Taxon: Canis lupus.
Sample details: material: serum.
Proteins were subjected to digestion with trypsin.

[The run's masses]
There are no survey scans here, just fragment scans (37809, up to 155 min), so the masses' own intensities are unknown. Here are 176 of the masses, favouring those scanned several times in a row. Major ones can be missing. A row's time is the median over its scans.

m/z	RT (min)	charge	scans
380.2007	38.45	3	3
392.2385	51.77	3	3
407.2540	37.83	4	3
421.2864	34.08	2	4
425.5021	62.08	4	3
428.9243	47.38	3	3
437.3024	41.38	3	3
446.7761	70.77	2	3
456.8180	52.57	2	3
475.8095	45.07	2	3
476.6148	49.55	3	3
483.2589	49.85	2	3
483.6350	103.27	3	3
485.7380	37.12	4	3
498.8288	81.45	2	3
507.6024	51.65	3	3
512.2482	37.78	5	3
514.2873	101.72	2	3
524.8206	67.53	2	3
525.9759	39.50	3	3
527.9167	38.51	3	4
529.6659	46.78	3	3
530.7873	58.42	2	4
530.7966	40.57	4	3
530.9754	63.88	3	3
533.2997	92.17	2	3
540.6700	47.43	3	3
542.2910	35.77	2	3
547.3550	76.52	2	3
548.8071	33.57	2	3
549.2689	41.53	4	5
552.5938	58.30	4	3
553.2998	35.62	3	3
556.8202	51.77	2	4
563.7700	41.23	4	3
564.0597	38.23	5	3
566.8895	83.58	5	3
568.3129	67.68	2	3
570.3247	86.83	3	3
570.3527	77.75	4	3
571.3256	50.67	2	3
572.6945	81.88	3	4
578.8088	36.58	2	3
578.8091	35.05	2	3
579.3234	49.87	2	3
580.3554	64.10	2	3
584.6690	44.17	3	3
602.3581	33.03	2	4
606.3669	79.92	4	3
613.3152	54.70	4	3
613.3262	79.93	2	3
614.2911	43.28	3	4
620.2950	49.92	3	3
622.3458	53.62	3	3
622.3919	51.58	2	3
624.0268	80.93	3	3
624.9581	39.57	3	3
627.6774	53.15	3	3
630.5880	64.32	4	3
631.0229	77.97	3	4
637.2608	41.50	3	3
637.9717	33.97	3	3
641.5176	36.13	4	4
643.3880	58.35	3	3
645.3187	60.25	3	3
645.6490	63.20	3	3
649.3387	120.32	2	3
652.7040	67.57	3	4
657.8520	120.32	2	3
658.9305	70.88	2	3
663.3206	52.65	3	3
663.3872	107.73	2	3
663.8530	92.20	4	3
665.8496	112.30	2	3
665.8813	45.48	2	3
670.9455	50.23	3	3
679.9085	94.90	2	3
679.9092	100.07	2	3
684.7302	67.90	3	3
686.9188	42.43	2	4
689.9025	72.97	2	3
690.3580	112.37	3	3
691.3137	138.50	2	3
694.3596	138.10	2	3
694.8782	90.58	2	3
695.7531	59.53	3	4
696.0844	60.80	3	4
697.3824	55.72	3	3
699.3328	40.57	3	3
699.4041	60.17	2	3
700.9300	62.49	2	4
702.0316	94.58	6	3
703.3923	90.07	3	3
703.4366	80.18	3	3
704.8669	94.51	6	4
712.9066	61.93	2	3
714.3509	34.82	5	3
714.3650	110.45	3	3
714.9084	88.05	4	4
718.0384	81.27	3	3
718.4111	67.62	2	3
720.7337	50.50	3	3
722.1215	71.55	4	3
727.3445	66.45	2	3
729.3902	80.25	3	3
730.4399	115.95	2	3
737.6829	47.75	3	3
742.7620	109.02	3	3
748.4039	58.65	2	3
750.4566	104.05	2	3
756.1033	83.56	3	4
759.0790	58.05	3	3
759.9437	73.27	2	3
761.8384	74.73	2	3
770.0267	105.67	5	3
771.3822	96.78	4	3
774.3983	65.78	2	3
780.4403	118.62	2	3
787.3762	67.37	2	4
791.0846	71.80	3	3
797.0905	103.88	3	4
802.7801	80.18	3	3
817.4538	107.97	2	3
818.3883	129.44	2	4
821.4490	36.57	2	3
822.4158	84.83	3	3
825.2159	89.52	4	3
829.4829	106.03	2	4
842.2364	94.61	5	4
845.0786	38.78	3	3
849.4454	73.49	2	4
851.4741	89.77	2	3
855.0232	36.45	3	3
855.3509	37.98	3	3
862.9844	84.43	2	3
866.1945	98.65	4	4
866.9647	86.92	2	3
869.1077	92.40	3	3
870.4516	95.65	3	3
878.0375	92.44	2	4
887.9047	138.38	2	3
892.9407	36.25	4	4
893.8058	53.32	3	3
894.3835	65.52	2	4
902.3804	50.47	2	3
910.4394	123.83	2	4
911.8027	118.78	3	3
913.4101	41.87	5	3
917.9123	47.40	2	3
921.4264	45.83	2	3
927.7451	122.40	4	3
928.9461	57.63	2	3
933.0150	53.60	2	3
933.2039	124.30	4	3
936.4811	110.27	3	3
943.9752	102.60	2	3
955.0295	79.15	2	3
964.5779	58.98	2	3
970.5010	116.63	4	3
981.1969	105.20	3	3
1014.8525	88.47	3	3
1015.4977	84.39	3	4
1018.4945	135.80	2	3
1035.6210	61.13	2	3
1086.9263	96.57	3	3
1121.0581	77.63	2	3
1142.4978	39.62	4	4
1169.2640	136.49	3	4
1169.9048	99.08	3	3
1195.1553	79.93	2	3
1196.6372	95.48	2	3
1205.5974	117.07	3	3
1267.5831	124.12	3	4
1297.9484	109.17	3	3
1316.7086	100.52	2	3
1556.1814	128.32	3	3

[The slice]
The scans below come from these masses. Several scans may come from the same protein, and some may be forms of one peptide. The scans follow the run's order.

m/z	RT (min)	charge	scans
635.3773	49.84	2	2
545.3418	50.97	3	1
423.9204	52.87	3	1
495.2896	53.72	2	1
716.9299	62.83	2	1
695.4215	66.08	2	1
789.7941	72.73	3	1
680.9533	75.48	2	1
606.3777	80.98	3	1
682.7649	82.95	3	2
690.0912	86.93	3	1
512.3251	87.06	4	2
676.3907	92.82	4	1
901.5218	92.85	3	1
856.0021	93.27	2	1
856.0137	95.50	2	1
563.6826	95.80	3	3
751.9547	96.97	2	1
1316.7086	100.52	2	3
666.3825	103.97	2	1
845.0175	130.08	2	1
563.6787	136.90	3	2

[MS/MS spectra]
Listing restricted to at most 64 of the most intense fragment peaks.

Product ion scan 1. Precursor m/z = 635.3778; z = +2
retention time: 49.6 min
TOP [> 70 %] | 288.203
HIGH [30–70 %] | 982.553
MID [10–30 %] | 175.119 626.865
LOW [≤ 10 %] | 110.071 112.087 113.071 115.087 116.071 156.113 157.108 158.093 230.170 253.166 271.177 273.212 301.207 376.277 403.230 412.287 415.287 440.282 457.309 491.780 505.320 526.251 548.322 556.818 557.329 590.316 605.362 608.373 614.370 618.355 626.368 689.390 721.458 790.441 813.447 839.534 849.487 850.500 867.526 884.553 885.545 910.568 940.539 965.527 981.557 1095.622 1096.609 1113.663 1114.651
Leading candidate: (tmt)-ARPALEDLR (confident)
Protein: Apolipoprotein A-I (APOA1, P02648)
Marked peaks: 112.087 is Imm-R-NH3, 157.108 is y1-H2O, 158.093 is y1-NH3, 175.119 is y1, 230.170 is whole tag, 271.177 is y2-NH3, 273.212 is a1, 288.203 is y2, 301.207 is b1, 403.230 is y3, 440.282 is b2-NH3, 457.309 is b2, 491.780 is b7^2, 526.251 is int(PALED), 548.322 is b8^2, 608.373 is b4-NH3, 626.368 is precursor-H2O^2, 626.865 is precursor-NH3^2, 721.458 is b5-NH3, 813.447 is y7, 839.534 is a6, 850.500 is b6-NH3, 867.526 is b6, 965.527 is b7-NH3, 982.553 is b7

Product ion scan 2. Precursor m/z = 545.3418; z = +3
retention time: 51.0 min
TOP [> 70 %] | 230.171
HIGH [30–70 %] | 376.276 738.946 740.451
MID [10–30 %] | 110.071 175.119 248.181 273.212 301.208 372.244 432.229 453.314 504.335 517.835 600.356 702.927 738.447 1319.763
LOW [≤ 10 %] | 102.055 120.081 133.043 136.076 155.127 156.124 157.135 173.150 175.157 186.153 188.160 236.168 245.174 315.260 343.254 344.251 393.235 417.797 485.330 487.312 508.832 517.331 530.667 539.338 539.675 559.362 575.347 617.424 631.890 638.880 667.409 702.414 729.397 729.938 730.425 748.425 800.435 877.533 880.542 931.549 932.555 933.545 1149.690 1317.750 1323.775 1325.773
Leading candidate: (tmt)-AAIDEATK(tmt)K(tmt) (confident)
Protein: Apolipoprotein A-I (APOA1, P02648)
Marked peaks: 102.055 is Imm-E, 230.171 is whole tag, 273.212 is a1, 301.208 is b1, 344.251 is a2, 372.244 is b2, 376.276 is y1, 417.797 is y3^2, 453.314 is y4^2, 485.330 is b3, 508.832 is y5-H2O^2, 517.835 is y5^2, 539.338 is precursor-H2O^3, 539.675 is precursor-H2O^3 isotope, 575.347 is y6^2, 600.356 is b4, 631.890 is y7^2, 667.409 is y8^2, 729.397 is b5, 800.435 is b6, 1149.690 is y6

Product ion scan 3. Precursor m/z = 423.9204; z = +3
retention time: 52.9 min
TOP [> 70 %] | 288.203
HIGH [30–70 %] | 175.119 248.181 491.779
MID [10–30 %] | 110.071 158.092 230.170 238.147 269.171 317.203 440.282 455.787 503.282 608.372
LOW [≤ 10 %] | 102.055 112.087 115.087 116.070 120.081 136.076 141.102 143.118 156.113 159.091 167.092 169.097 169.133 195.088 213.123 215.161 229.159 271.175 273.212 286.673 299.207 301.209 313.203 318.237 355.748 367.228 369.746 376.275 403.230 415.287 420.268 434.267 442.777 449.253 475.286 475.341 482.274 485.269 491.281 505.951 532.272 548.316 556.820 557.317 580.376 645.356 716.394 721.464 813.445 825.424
The same neutral mass as scan 1, at another charge, but 3 min later. Shared peaks include scan 1's b1, b7^2, b8^2, y1, y2, y3 and y7.
Leading candidate: (tmt)-ARPALEDLR (confident)
Protein: Apolipoprotein A-I (APOA1, P02648)
Marked peaks: 102.055 is Imm-E, 112.087 is Imm-R-NH3, 141.102 is int(PA-CO), 158.092 is y1-NH3, 169.097 is int(PA), 175.119 is y1, 229.159 is b2^2, 230.170 is whole tag, 269.171 is b3-NH3^2, 271.175 is y2-NH3, 273.212 is a1, 288.203 is y2, 301.209 is b1, 313.203 is b4^2, 369.746 is b5^2, 403.230 is y3, 434.267 is b6^2, 440.282 is b2-NH3, 491.779 is b7^2, 532.272 is y4, 548.316 is b8^2, 608.372 is b4-NH3, 645.356 is y5, 716.394 is y6, 813.445 is y7

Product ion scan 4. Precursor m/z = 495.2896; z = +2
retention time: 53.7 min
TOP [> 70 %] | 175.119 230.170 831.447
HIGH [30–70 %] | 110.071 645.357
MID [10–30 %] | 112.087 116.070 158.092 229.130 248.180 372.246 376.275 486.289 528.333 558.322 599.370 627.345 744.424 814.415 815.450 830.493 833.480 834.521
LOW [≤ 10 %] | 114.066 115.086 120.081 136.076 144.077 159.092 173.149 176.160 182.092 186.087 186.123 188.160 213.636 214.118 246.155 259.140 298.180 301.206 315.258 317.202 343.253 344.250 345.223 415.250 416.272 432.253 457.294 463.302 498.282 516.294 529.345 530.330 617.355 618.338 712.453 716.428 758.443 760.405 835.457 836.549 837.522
Leading candidate: unknown

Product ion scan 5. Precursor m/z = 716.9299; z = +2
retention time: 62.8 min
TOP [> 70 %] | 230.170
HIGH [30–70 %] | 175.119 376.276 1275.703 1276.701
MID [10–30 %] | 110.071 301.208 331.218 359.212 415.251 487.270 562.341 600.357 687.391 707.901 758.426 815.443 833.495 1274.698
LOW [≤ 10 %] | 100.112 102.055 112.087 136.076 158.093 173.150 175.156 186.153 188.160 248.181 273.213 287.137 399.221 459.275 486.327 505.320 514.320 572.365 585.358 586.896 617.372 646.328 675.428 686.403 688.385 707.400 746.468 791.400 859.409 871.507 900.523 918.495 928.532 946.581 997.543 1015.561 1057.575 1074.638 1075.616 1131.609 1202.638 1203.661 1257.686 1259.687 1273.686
Leading candidate: (tmt)-EQLSALGEK(tmt) (fairly confident)
Protein: Apolipoprotein A-I (APOA1, P02648)
Marked peaks: 102.055 is Imm-E, 230.170 is whole tag, 331.218 is a1, 359.212 is b1, 376.276 is y1, 459.275 is a2, 487.270 is b2, 505.320 is y2, 562.341 is y3, 572.365 is a3, 600.357 is b3, 675.428 is y4, 687.391 is b4, 746.468 is y5, 758.426 is b5, 833.495 is y6, 871.507 is b6, 928.532 is b7, 946.581 is y7, 1057.575 is b8, 1074.638 is y8

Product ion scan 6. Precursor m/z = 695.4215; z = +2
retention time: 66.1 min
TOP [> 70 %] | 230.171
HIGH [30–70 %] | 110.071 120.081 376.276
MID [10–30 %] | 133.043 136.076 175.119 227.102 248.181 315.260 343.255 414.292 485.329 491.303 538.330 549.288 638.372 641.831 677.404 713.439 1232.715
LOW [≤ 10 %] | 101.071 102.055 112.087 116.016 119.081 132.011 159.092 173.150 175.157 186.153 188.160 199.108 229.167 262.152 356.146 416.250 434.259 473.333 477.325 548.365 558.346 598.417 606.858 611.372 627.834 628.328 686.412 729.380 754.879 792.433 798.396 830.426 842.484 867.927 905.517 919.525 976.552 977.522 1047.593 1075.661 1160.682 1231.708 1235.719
Leading candidate: (tmt)-LAAIDEATK(tmt) (confident)
Protein: Apolipoprotein A-I (APOA1, P02648)
Marked peaks: 102.055 is Imm-E, 230.171 is whole tag, 315.260 is a1, 343.255 is b1, 376.276 is y1, 414.292 is b2, 477.325 is y2, 485.329 is b3, 548.365 is y3, 598.417 is b4, 677.404 is y4, 686.412 is precursor-H2O^2, 713.439 is b5, 792.433 is y5, 842.484 is b6, 905.517 is y6, 976.552 is y7, 1047.593 is y8

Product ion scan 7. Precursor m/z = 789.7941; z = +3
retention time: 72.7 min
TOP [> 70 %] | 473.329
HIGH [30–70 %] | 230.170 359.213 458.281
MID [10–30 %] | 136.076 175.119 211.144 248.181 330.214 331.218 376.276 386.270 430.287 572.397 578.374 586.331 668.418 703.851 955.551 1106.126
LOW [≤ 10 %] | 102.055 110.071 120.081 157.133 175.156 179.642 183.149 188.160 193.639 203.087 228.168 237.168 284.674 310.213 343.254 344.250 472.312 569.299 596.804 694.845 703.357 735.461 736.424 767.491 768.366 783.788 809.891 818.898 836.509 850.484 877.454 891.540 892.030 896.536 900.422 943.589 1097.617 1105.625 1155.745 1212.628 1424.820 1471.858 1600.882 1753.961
Leading candidate: (tmt)-EVPLVESGGDLVK(tmt)PGGSLR (leaning)
Marked peaks: 102.055 is Imm-E, 175.119 is y1, 230.170 is whole tag, 310.213 is int(VPL), 331.218 is a1, 359.213 is b1, 430.287 is a2, 458.281 is b2, 569.299 is y6-NH3, 578.374 is y9^2, 586.331 is y6, 668.418 is b4, 736.424 is y13^2, 767.491 is b5, 783.788 is precursor-H2O^3, 850.484 is y15^2, 896.536 is b6, 943.589 is y7, 955.551 is y17^2, 1097.617 is b9, 1155.745 is y9, 1212.628 is b10, 1471.858 is y13, 1600.882 is y14

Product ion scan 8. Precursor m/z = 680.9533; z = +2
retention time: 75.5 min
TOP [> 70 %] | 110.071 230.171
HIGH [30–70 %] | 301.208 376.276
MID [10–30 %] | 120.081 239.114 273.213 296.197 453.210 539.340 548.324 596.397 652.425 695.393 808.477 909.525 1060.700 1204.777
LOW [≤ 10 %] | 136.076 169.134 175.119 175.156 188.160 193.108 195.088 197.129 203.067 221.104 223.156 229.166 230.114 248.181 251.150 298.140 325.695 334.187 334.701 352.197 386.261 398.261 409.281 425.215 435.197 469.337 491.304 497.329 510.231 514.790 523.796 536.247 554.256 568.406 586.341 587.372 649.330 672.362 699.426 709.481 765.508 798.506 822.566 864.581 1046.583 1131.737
Leading candidate: (tmt)-APVVIIYK(tmt) (confident)
Protein: Ig-like domain-containing protein (A0A8C0PDW6)
Marked peaks: 136.076 is Imm-Y, 230.171 is whole tag, 273.213 is a1, 296.197 is int(PVV), 301.208 is b1, 376.276 is y1, 398.261 is b2, 409.281 is int(PVVI), 469.337 is a3, 497.329 is b3, 539.340 is y2, 568.406 is a4, 596.397 is b4, 652.425 is y3, 709.481 is b5, 765.508 is y4, 822.566 is b6, 864.581 is y5, 1060.700 is y7

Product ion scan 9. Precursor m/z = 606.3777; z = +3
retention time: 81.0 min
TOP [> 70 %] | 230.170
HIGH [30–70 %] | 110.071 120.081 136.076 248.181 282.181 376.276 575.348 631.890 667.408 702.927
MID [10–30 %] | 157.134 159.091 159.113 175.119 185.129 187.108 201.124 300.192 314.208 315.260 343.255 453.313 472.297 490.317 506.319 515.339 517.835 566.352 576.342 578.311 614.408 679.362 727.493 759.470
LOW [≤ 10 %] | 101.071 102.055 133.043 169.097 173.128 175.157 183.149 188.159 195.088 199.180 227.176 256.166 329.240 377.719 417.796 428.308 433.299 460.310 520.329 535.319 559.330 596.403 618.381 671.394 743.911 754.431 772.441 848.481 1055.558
Against scan 2, this peptide measures about 183.11 Da heavier. The peaks in common include that scan's y1, y3^2, y4^2, y5^2, y6^2, y7^2 and y8^2.
Leading candidate: VSLLAAIDEATK(tmt)K(tmt) (confident)
Protein: Apolipoprotein A-I (APOA1, P02648)
Marked peaks: 102.055 is Imm-E, 159.113 is a2, 169.097 is b2-H2O, 187.108 is b2, 230.170 is whole tag, 256.166 is int(LAA), 282.181 is b3-H2O, 300.192 is b3, 314.208 is int(SLL), 376.276 is y1, 417.796 is y3^2, 453.313 is y4^2, 517.835 is y5^2, 575.348 is y6^2, 631.890 is y7^2, 667.408 is y8^2, 702.927 is y9^2, 759.470 is y10^2

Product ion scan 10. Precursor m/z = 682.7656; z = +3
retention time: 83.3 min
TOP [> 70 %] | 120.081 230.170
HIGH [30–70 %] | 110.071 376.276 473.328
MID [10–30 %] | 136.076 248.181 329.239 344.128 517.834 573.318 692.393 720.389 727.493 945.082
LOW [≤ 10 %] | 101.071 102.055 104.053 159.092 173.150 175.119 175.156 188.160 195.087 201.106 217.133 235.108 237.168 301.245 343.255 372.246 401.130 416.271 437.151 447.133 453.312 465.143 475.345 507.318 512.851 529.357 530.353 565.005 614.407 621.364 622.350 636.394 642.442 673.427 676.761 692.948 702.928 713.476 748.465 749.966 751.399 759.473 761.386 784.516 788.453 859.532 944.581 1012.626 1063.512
Against scan 9, this peptide measures about 229.16 Da heavier. The peaks in common include that scan's y1, y4^2, y5^2, y9^2 and y10^2. Shifted by that mass: that scan's b2 to 416.271, b3 to 529.357.
Leading candidate: (tmt)-VSLLAAIDEATK(tmt)K(tmt) (confident)
Protein: Apolipoprotein A-I (APOA1, P02648)
Marked peaks: 102.055 is Imm-E, 230.170 is whole tag, 301.245 is a1, 329.239 is b1, 376.276 is y1, 416.271 is b2, 453.312 is y4^2, 517.834 is y5^2, 529.357 is b3, 530.353 is int(ATK(tmt)), 642.442 is b4, 676.761 is precursor-H2O^3, 702.928 is y9^2, 713.476 is b5, 759.473 is y10^2, 784.516 is b6, 859.532 is y12^2, 1012.626 is b8

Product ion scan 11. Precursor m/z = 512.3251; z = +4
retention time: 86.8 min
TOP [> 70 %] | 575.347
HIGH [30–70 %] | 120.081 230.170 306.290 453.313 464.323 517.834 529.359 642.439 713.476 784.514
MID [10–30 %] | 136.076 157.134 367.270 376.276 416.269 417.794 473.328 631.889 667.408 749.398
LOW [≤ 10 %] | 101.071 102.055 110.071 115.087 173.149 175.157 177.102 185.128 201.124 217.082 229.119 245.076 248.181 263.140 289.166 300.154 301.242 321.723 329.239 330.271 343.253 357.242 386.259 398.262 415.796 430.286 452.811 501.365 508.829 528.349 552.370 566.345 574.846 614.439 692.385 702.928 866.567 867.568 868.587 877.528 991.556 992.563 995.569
Same neutral mass as scan 10, in a different charge state, but 4 min later. The peaks in common include that scan's b3, b4, b5, b6, y1, y4^2, y5^2 and y9^2.
Leading candidate: (tmt)-VSLLAAIDEATK(tmt)K(tmt) (confident)
Protein: Apolipoprotein A-I (APOA1, P02648)
Marked peaks: 102.055 is Imm-E, 157.134 is int(LA-CO), 185.128 is int(LA), 201.124 is int(SL), 217.082 is int(DE-CO), 229.119 is int(ID), 230.170 is whole tag, 245.076 is int(DE), 300.154 is int(AID), 301.242 is a1, 329.239 is b1, 367.270 is y2^2, 376.276 is y1, 398.262 is b2-H2O, 416.269 is b2, 417.794 is y3^2, 453.313 is y4^2, 501.365 is a3, 508.829 is y5-H2O^2, 517.834 is y5^2, 529.359 is b3, 566.345 is y6-H2O^2, 575.347 is y6^2, 631.889 is y7^2, 642.439 is b4, 667.408 is y8^2, 702.928 is y9^2, 713.476 is b5, 784.514 is b6

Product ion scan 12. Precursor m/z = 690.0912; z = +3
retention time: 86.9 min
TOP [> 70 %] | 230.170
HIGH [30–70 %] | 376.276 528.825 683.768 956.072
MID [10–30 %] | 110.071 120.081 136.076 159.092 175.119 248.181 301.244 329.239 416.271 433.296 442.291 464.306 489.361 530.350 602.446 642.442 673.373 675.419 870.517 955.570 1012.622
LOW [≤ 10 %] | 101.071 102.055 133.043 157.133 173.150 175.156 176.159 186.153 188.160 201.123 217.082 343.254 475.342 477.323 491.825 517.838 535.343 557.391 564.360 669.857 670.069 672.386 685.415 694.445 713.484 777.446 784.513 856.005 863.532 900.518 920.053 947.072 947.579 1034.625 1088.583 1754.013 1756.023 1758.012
Against scan 10, the neutral mass is about 21.98 Da heavier. Shared peaks include that scan's b1, b2, b4, b6, b8 and y1. Shifted by that mass, divided by the ion's charge: that scan's y5^2 to 528.825, y12^2 to 870.517.
Leading candidate: (tmt)-VSLLAAIDEATK(tmt)K(tmt) + a sodium ion in place of a proton (+21.982 Da) (site open) (fairly confident)
Protein: Apolipoprotein A-I (APOA1, P02648)
Marked peaks: 230.170 is whole tag, 301.244 is a1, 329.239 is b1, 376.276 is y1, 416.271 is b2, 528.825 is y5^2, 530.350 is int(ATK(tmt)), 642.442 is b4, 784.513 is b6, 870.517 is y12^2, 1012.622 is b8

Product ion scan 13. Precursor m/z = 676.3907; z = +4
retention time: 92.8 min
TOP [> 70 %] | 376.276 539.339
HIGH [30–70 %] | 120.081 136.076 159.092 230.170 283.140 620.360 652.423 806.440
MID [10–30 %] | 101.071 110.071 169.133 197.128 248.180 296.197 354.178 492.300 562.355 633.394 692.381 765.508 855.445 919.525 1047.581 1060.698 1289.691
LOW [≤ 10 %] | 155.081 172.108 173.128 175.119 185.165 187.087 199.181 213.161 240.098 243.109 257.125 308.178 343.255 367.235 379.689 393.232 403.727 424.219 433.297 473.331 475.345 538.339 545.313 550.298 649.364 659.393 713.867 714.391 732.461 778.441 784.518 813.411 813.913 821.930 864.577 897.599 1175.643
Compared with scan 8, this peptide measures about 1341.64 Da heavier. Recurring here: that scan's y1, y2, y3, y4, y5 and y7.
Leading candidate: (tmt)-YVQWIQQNPGQAPVVIIYK(tmt) (confident)
Protein: Ig-like domain-containing protein (A0A8C0PDW6)
Marked peaks: 101.071 is Imm-Q, 136.076 is Imm-Y, 155.081 is int(PG), 159.092 is Imm-W, 169.133 is int(PV-CO), 185.165 is int(VI-CO), 197.128 is int(PV), 213.161 is int(VI), 230.170 is whole tag, 243.109 is int(QN), 257.125 is int(QQ), 283.140 is int(PGQ), 296.197 is int(PVV), 354.178 is int(PGQA), 367.235 is int(APVV), 376.276 is y1, 393.232 is b1, 492.300 is b2, 539.339 is y2, 550.298 is int(PGQAPV), 620.360 is b3, 652.423 is y3, 765.508 is y4, 778.441 is a4, 806.440 is b4, 864.577 is y5, 919.525 is b5, 1047.581 is b6, 1060.698 is y7, 1175.643 is b7, 1289.691 is b8

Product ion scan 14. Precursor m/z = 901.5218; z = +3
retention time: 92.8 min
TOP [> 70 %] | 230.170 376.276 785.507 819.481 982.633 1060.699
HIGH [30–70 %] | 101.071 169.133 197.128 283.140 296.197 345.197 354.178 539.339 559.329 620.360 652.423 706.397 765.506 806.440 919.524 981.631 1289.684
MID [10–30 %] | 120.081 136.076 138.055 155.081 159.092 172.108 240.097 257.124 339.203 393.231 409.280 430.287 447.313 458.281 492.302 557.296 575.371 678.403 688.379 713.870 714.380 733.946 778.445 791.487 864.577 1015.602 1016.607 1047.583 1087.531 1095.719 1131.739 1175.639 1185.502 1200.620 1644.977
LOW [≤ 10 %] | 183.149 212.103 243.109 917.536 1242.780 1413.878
The same neutral mass as scan 13, at another charge and at about the same time. The peaks in common include scan 13's b7, b8, y1, y2, y3, y4, y5 and y7.
Leading candidate: (tmt)-YVQWIQQNPGQAPVVIIYK(tmt) (confident)
Protein: Ig-like domain-containing protein (A0A8C0PDW6)
Marked peaks: 101.071 is Imm-Q, 136.076 is Imm-Y, 159.092 is Imm-W, 230.170 is whole tag, 257.124 is int(GQA), 283.140 is int(PGQ), 296.197 is int(PVV), 354.178 is int(PGQA), 376.276 is y1, 393.231 is b1, 409.280 is int(PVVI), 492.302 is b2, 539.339 is y2, 620.360 is b3, 652.423 is y3, 765.506 is y4, 778.445 is a4, 806.440 is b4, 864.577 is y5, 919.524 is b5, 1047.583 is b6, 1060.699 is y7, 1131.739 is y8, 1175.639 is b7, 1289.684 is b8, 1413.878 is y11
Apparently also in the isolation window: (tmt)-DLTFLPVPIQAK(tmt) [z=2] - 447.313 is y2, 458.281 is b2, 559.329 is b3, 575.371 is y3, 706.397 is b4, 785.507 is y5, 819.481 is b5, 981.631 is y7, 1015.602 is b7

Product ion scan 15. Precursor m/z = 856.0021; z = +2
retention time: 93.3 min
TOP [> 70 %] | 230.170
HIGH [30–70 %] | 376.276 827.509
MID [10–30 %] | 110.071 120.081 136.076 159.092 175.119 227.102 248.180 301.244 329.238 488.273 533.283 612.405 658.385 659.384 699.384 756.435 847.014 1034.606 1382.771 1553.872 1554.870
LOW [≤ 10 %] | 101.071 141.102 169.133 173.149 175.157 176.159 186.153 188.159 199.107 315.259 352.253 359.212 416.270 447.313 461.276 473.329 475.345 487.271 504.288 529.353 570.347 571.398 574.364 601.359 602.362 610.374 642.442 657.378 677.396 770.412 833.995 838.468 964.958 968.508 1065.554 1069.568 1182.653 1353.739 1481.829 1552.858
Against scan 12, this peptide measures about 357.26 Da lighter. Shared peaks include scan 12's b1, b2, b4 and y1.
Leading candidate: (tmt)-VSLLAAIDEATK(tmt) with a sodium ion in place of a proton (+21.982 Da) (unlocalised) (fairly confident)
Protein: Apolipoprotein A-I (APOA1, P02648)
Marked peaks: 230.170 is whole tag, 301.244 is a1, 329.238 is b1, 376.276 is y1, 416.270 is b2, 529.353 is b3, 642.442 is b4, 677.396 is y4, 1034.606 is b8, 1069.568 is y8, 1182.653 is y9, 1382.771 is y11

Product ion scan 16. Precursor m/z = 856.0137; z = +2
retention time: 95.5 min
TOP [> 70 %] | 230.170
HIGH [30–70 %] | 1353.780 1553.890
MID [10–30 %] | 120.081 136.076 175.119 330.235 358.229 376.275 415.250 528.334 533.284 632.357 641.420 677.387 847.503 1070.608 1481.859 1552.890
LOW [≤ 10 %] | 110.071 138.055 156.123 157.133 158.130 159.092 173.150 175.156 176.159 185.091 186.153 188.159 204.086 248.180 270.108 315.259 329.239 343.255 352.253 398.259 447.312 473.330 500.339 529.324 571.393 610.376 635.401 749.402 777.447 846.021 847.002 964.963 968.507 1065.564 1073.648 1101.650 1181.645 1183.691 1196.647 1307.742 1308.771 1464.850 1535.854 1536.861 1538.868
Leading candidate: (tmt)-QGLLPVLESFK(tmt) and a sodium ion in place of a proton (+21.982 Da), position not fixed by the fragments (fairly confident)
Protein: Apolipoprotein A-I (APOA1, P02648)
Marked peaks: 120.081 is Imm-F, 230.170 is whole tag, 330.235 is a1, 358.229 is b1, 376.275 is y1, 415.250 is b2, 500.339 is a3, 528.334 is b3, 610.376 is y3, 641.420 is b4, 847.002 is precursor-H2O^2, 847.503 is precursor-NH3^2, 1070.608 is y7, 1073.648 is a8, 1101.650 is b8, 1183.691 is y8

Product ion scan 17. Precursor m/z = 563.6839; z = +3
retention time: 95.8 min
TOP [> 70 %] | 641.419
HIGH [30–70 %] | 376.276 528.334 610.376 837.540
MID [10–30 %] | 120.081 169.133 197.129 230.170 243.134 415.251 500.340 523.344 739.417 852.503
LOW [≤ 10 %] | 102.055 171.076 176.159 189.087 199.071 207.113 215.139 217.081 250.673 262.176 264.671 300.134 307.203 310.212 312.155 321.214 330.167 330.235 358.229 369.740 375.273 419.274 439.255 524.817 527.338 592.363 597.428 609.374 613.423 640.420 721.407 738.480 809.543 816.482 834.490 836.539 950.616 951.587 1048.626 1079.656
Compared with scan 16, this peptide measures about 21.98 Da lighter. The peaks in common include that scan's b1, b2, b3, b4, y1 and y3. Shifted by that mass: scan 16's y7 to 1048.626.
Leading candidate: (tmt)-QGLLPVLESFK(tmt) (confident)
Protein: Apolipoprotein A-I (APOA1, P02648)
Marked peaks: 102.055 is Imm-E, 120.081 is Imm-F, 169.133 is int(PV-CO), 189.087 is int(ES-CO), 197.129 is int(PV), 199.071 is int(ES-H2O), 215.139 is int(LE-CO), 217.081 is int(ES), 230.170 is whole tag, 243.134 is int(LE), 262.176 is y2^2, 310.212 is int(LPV), 312.155 is int(LES-H2O), 330.167 is int(LES), 330.235 is a1, 358.229 is b1, 376.276 is y1, 415.251 is b2, 439.255 is int(PVLE), 500.340 is a3, 523.344 is y2, 524.817 is y7^2, 528.334 is b3, 592.363 is y3-H2O, 610.376 is y3, 613.423 is a4, 641.419 is b4, 721.407 is y4-H2O, 739.417 is y4, 809.543 is a6, 834.490 is y5-H2O, 837.540 is b6, 852.503 is y5, 950.616 is b7, 1048.626 is y7

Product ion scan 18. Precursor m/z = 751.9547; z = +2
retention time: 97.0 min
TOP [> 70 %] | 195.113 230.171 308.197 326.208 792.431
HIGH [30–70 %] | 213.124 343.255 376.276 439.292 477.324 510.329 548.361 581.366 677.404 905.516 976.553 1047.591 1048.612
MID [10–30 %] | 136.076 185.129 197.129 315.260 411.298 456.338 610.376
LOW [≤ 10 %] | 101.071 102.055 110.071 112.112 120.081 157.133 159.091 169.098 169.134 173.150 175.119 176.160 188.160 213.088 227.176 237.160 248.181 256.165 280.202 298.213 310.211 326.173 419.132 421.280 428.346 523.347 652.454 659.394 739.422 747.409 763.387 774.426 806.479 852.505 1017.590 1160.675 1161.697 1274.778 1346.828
Compared with scan 6, this peptide measures about 113.07 Da heavier. The peaks in common include that scan's y1, y2, y3, y4, y5, y6, y7 and y8.
Leading candidate: (tmt)-LLAAIDEATK(tmt) (fairly confident)
Protein: Apolipoprotein A-I (APOA1, P02648)
Marked peaks: 102.055 is Imm-E, 230.171 is whole tag, 256.165 is int(LAA), 315.260 is a1, 343.255 is b1, 376.276 is y1, 428.346 is a2, 456.338 is b2, 477.324 is y2, 548.361 is y3, 659.394 is y4-H2O, 677.404 is y4, 774.426 is y5-H2O, 792.431 is y5, 905.516 is y6, 976.553 is y7, 1047.591 is y8, 1160.675 is y9

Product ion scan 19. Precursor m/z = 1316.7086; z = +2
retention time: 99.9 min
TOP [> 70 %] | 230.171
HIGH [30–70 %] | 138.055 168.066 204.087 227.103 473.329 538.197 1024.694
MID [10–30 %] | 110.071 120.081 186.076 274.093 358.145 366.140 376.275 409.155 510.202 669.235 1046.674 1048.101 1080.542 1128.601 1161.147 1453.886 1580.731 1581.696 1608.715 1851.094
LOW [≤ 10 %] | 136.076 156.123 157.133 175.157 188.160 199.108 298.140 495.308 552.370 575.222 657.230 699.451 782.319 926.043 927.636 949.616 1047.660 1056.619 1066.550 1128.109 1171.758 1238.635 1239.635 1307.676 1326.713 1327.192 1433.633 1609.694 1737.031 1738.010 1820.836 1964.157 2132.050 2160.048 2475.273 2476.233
Leading candidate: no confident match

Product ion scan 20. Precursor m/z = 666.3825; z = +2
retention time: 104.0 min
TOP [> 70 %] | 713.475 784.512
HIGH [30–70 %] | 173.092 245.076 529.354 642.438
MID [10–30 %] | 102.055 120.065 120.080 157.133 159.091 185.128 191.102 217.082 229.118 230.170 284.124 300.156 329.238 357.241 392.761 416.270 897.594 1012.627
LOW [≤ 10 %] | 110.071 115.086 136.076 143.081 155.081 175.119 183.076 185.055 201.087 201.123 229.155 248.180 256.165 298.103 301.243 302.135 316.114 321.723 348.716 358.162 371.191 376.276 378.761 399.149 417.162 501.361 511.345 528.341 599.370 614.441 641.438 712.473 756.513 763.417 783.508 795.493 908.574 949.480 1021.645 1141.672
Against scan 11, the neutral mass is about 714.52 Da lighter. Recurring here: that scan's b1, b2, b3, b4, b5 and b6.
Leading candidate: (tmt)-VSLLAAIDEAT (confident)
Protein: Apolipoprotein A-I (APOA1, P02648)
Marked peaks: 102.055 is y1-H2O, 115.086 is int(AA-CO), 120.065 is y1, 143.081 is int(AA), 157.133 is int(LA-CO), 173.092 is y2-H2O, 183.076 is int(EA-H2O), 185.128 is int(LA), 191.102 is y2, 201.087 is int(EA), 201.123 is int(SL), 217.082 is int(DE-CO), 229.118 is int(ID), 230.170 is whole tag, 245.076 is int(DE), 256.165 is int(LAA), 298.103 is int(DEA-H2O), 300.156 is int(AID), 301.243 is a1, 302.135 is y3-H2O, 316.114 is int(DEA), 329.238 is b1, 358.162 is int(IDE), 371.191 is int(AAID), 416.270 is b2, 417.162 is y4-H2O, 501.361 is a3, 511.345 is b3-H2O, 529.354 is b3, 614.441 is a4, 642.438 is b4, 713.475 is b5, 756.513 is a6, 784.512 is b6, 897.594 is b7, 1012.627 is b8, 1141.672 is b9

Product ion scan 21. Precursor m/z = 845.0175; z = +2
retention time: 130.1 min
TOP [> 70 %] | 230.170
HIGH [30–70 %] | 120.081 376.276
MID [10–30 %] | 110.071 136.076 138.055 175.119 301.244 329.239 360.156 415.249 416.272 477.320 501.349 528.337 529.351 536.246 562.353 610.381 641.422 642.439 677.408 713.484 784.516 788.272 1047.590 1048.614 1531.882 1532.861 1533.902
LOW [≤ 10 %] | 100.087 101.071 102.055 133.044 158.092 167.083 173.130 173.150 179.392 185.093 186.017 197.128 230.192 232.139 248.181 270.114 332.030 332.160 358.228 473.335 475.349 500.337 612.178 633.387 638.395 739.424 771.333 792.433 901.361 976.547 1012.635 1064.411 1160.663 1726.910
Compared with scan 15, the neutral mass is about 21.97 Da lighter. The peaks in common include that scan's b1, b2, b3, b4, y1 and y4. Shifted by that mass: scan 15's b8 to 1012.635, y8 to 1047.590, y9 to 1160.663.
Leading candidate: (tmt)-VSLLAAIDEATK(tmt) (confident)
Protein: Apolipoprotein A-I (APOA1, P02648)
Marked peaks: 102.055 is Imm-E, 230.170 is whole tag, 301.244 is a1, 329.239 is b1, 376.276 is y1, 416.272 is b2, 477.320 is y2, 529.351 is b3, 642.439 is b4, 677.408 is y4, 713.484 is b5, 784.516 is b6, 792.433 is y5, 976.547 is y7, 1012.635 is b8, 1047.590 is y8, 1160.663 is y9

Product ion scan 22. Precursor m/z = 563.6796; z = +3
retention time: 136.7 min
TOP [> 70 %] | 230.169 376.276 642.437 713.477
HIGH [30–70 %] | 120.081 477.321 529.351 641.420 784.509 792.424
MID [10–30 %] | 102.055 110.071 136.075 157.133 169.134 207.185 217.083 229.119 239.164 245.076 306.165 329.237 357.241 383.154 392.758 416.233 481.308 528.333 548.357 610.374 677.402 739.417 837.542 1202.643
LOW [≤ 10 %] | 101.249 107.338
Same neutral mass as scan 21, at another charge, but 7 min later. Shared peaks include that scan's b3, b4, b5, b6, y1, y2, y4 and y5.
Leading candidate: (tmt)-VSLLAAIDEATK(tmt) (confident)
Protein: Apolipoprotein A-I (APOA1, P02648)
Marked peaks: 102.055 is Imm-E, 217.083 is int(DE-CO), 229.119 is int(ID), 230.169 is whole tag, 239.164 is y2^2, 245.076 is int(DE), 329.237 is b1, 376.276 is y1, 477.321 is y2, 529.351 is b3, 548.357 is y3, 642.437 is b4, 677.402 is y4, 713.477 is b5, 784.509 is b6, 792.424 is y5

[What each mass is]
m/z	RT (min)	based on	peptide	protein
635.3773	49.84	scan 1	(tmt)-ARPALEDLR	APOA1
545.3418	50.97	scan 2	(tmt)-AAIDEATK(tmt)K(tmt)	APOA1
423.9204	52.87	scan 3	(tmt)-ARPALEDLR	APOA1
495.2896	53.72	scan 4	unknown	-
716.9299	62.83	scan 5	(tmt)-EQLSALGEK(tmt)	APOA1
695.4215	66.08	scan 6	(tmt)-LAAIDEATK(tmt)	APOA1
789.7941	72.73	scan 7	(tmt)-EVPLVESGGDLVK(tmt)PGGSLR (uncertain)	-
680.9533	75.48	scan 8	(tmt)-APVVIIYK(tmt)	Ig-like domain-containing protein (A0A8C0PDW6)
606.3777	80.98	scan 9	VSLLAAIDEATK(tmt)K(tmt)	APOA1
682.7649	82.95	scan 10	(tmt)-VSLLAAIDEATK(tmt)K(tmt)	APOA1
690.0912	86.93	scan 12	(tmt)-VSLLAAIDEATK(tmt)K(tmt) + a sodium ion in place of a proton (+21.982 Da) (site open)	APOA1
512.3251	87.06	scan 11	(tmt)-VSLLAAIDEATK(tmt)K(tmt)	APOA1
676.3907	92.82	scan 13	(tmt)-YVQWIQQNPGQAPVVIIYK(tmt)	Ig-like domain-containing protein (A0A8C0PDW6)
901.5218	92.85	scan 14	(tmt)-YVQWIQQNPGQAPVVIIYK(tmt)	Ig-like domain-containing protein (A0A8C0PDW6)
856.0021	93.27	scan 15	(tmt)-VSLLAAIDEATK(tmt) and a sodium ion in place of a proton (+21.982 Da), position not fixed by the fragments	APOA1
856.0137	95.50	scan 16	(tmt)-QGLLPVLESFK(tmt) and a sodium ion in place of a proton (+21.982 Da), position not fixed by the fragments	APOA1
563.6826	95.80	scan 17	(tmt)-QGLLPVLESFK(tmt)	APOA1
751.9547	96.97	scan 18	(tmt)-LLAAIDEATK(tmt)	APOA1
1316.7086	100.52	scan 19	unknown	-
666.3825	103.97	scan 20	(tmt)-VSLLAAIDEAT	APOA1
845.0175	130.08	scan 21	(tmt)-VSLLAAIDEATK(tmt)	APOA1
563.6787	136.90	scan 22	(tmt)-VSLLAAIDEATK(tmt)	APOA1

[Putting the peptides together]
- Scans 1, 2, 3, 5, 6, 9, 10, 11, 12, 15, 16, 17, 18, 20, 21 and 22: 9 peptides of Apolipoprotein A-I (APOA1, P02648). These scans cover residues 221-262 of its 266 residues.
- Scans 8, 13 and 14: 2 peptides of Ig-like domain-containing protein (A0A8C0PDW6). These scans cover residues 50-68 of its 151 residues.